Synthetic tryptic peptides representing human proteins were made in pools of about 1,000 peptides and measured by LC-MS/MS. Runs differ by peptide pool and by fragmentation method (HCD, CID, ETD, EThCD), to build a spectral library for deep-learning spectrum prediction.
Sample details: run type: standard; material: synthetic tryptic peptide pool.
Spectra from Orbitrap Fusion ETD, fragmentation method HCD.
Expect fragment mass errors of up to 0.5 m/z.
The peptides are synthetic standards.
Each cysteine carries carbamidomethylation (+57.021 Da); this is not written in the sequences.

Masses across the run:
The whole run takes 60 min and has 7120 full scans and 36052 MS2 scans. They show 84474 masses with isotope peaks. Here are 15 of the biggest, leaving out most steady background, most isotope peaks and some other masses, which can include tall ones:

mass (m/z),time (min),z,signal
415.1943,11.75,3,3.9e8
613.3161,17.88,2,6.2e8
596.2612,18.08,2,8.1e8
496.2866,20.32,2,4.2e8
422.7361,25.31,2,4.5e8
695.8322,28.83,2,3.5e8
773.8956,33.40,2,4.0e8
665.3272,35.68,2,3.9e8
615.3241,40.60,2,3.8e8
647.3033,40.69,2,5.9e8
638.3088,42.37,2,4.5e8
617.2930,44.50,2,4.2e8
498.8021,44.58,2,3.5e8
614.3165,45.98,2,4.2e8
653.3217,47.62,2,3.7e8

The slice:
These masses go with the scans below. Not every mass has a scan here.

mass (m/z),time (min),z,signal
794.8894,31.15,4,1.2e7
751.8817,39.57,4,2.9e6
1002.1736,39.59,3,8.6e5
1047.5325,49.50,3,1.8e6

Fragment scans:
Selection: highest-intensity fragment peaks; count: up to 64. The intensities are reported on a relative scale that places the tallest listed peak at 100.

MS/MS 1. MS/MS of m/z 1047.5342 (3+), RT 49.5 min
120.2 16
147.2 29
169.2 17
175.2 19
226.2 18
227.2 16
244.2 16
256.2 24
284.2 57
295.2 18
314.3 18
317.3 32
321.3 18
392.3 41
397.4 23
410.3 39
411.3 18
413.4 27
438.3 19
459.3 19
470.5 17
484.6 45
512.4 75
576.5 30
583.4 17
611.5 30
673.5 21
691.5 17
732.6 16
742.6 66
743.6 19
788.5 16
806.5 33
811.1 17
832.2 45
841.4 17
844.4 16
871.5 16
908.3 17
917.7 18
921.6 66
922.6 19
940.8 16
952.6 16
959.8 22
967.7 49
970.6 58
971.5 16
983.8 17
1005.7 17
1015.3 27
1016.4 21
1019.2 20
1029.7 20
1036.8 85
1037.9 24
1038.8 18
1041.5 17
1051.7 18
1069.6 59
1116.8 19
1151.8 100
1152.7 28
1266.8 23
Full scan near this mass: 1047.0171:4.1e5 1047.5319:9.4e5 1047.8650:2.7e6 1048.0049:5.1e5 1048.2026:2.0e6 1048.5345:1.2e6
Explained peaks:
147.2	y1 +K
317.3	y3 +GL
742.6	y7
967.7	y9 +PQ
484.6	y9^2
1151.8	y11 +PS
576.5	y11^2
1266.8	y12 +D
832.2	y15^2 +PWI
959.8	y18^2 +PSA
1036.8	y20^2 +PG
314.3	b3 +SPE
512.4	b5 +VV
611.5	b6 +V
841.4	b8 +DD
970.6	b9 +E
1069.6	b10 +V
788.5	b16^2
952.6	b9-H2O
1051.7	b10-H2O
583.4	a6
413.4	b4 or y4-NH3
743.6	y7+i
971.5	b9+i
1152.7	y11+i
Rank 1: SPEVVVDDEVPGPSAPWIDPSPQPQSLGLK (prob. 0.99)

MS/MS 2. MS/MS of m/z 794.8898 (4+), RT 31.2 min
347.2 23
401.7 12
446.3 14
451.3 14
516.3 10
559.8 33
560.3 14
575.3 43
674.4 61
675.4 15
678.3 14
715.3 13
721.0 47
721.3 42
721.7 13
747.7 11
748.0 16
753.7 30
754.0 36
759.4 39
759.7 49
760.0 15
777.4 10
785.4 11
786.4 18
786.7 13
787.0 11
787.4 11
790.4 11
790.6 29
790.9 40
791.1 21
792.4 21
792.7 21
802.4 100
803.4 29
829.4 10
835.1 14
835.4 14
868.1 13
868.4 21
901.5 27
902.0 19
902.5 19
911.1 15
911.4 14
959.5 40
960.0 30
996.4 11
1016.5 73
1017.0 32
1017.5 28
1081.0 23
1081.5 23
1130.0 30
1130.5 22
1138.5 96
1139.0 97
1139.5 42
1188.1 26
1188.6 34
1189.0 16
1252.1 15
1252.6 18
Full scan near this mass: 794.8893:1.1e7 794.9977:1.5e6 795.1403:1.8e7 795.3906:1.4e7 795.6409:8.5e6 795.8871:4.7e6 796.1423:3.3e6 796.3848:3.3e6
Explained peaks:
835.1	y15^2
835.4	b8
959.5	b18^2
1081.5	b20^2 +LM
868.4	y8-NH3
996.4	y9-H2O
790.4	p-H2O^4
Rank 1: ATADTCQSIQNLFGIPAELMEPSQSLPEK at M+1 (prob. 0.50)

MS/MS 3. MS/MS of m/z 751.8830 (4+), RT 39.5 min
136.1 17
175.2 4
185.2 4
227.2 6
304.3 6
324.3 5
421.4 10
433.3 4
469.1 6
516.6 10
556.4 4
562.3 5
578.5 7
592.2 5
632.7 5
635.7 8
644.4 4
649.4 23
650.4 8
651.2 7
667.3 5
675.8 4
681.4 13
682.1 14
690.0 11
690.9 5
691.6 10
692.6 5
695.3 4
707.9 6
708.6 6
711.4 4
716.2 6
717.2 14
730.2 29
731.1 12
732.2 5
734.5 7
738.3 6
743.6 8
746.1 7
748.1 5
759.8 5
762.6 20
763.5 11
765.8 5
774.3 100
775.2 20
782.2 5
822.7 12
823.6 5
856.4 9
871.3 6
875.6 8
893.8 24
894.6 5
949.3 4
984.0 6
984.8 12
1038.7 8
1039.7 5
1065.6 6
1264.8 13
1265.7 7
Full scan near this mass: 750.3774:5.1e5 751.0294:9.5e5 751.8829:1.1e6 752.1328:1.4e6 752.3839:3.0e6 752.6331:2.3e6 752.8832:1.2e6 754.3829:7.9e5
Explained peaks:
175.2	y1 +R
304.3	y2 +E
433.3	y3 +E
562.3	y4 +E
649.4	y5 +S
762.6	y6 +L
875.6	y7 +L
1038.7	y8 +Y
1264.8	y10 +PE
681.4	y11^2 +P
730.2	y12^2 +P
578.5	b6
691.6	b7 +L
635.7	b13^2
717.2	b14^2 +Y
774.3	b15^2 +N
516.6	b15^3
822.7	b16^2 +P
1065.6	b20^2
136.1	immonium Y
650.4	y5+i
692.6	b7+i
763.5	y6+i
1039.7	y8+i
1265.7	y10+i
Rank 1: PAPKLALPGHAESYNPPPEYLLSEEER (prob. 0.99)

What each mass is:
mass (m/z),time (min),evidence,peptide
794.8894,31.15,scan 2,ATADTCQSIQNLFGIPAELMEPSQSLPEK at M+1 (uncertain)
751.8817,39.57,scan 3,PAPKLALPGHAESYNPPPEYLLSEEER
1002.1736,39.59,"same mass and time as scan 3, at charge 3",PAPKLALPGHAESYNPPPEYLLSEEER
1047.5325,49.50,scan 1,SPEVVVDDEVPGPSAPWIDPSPQPQSLGLK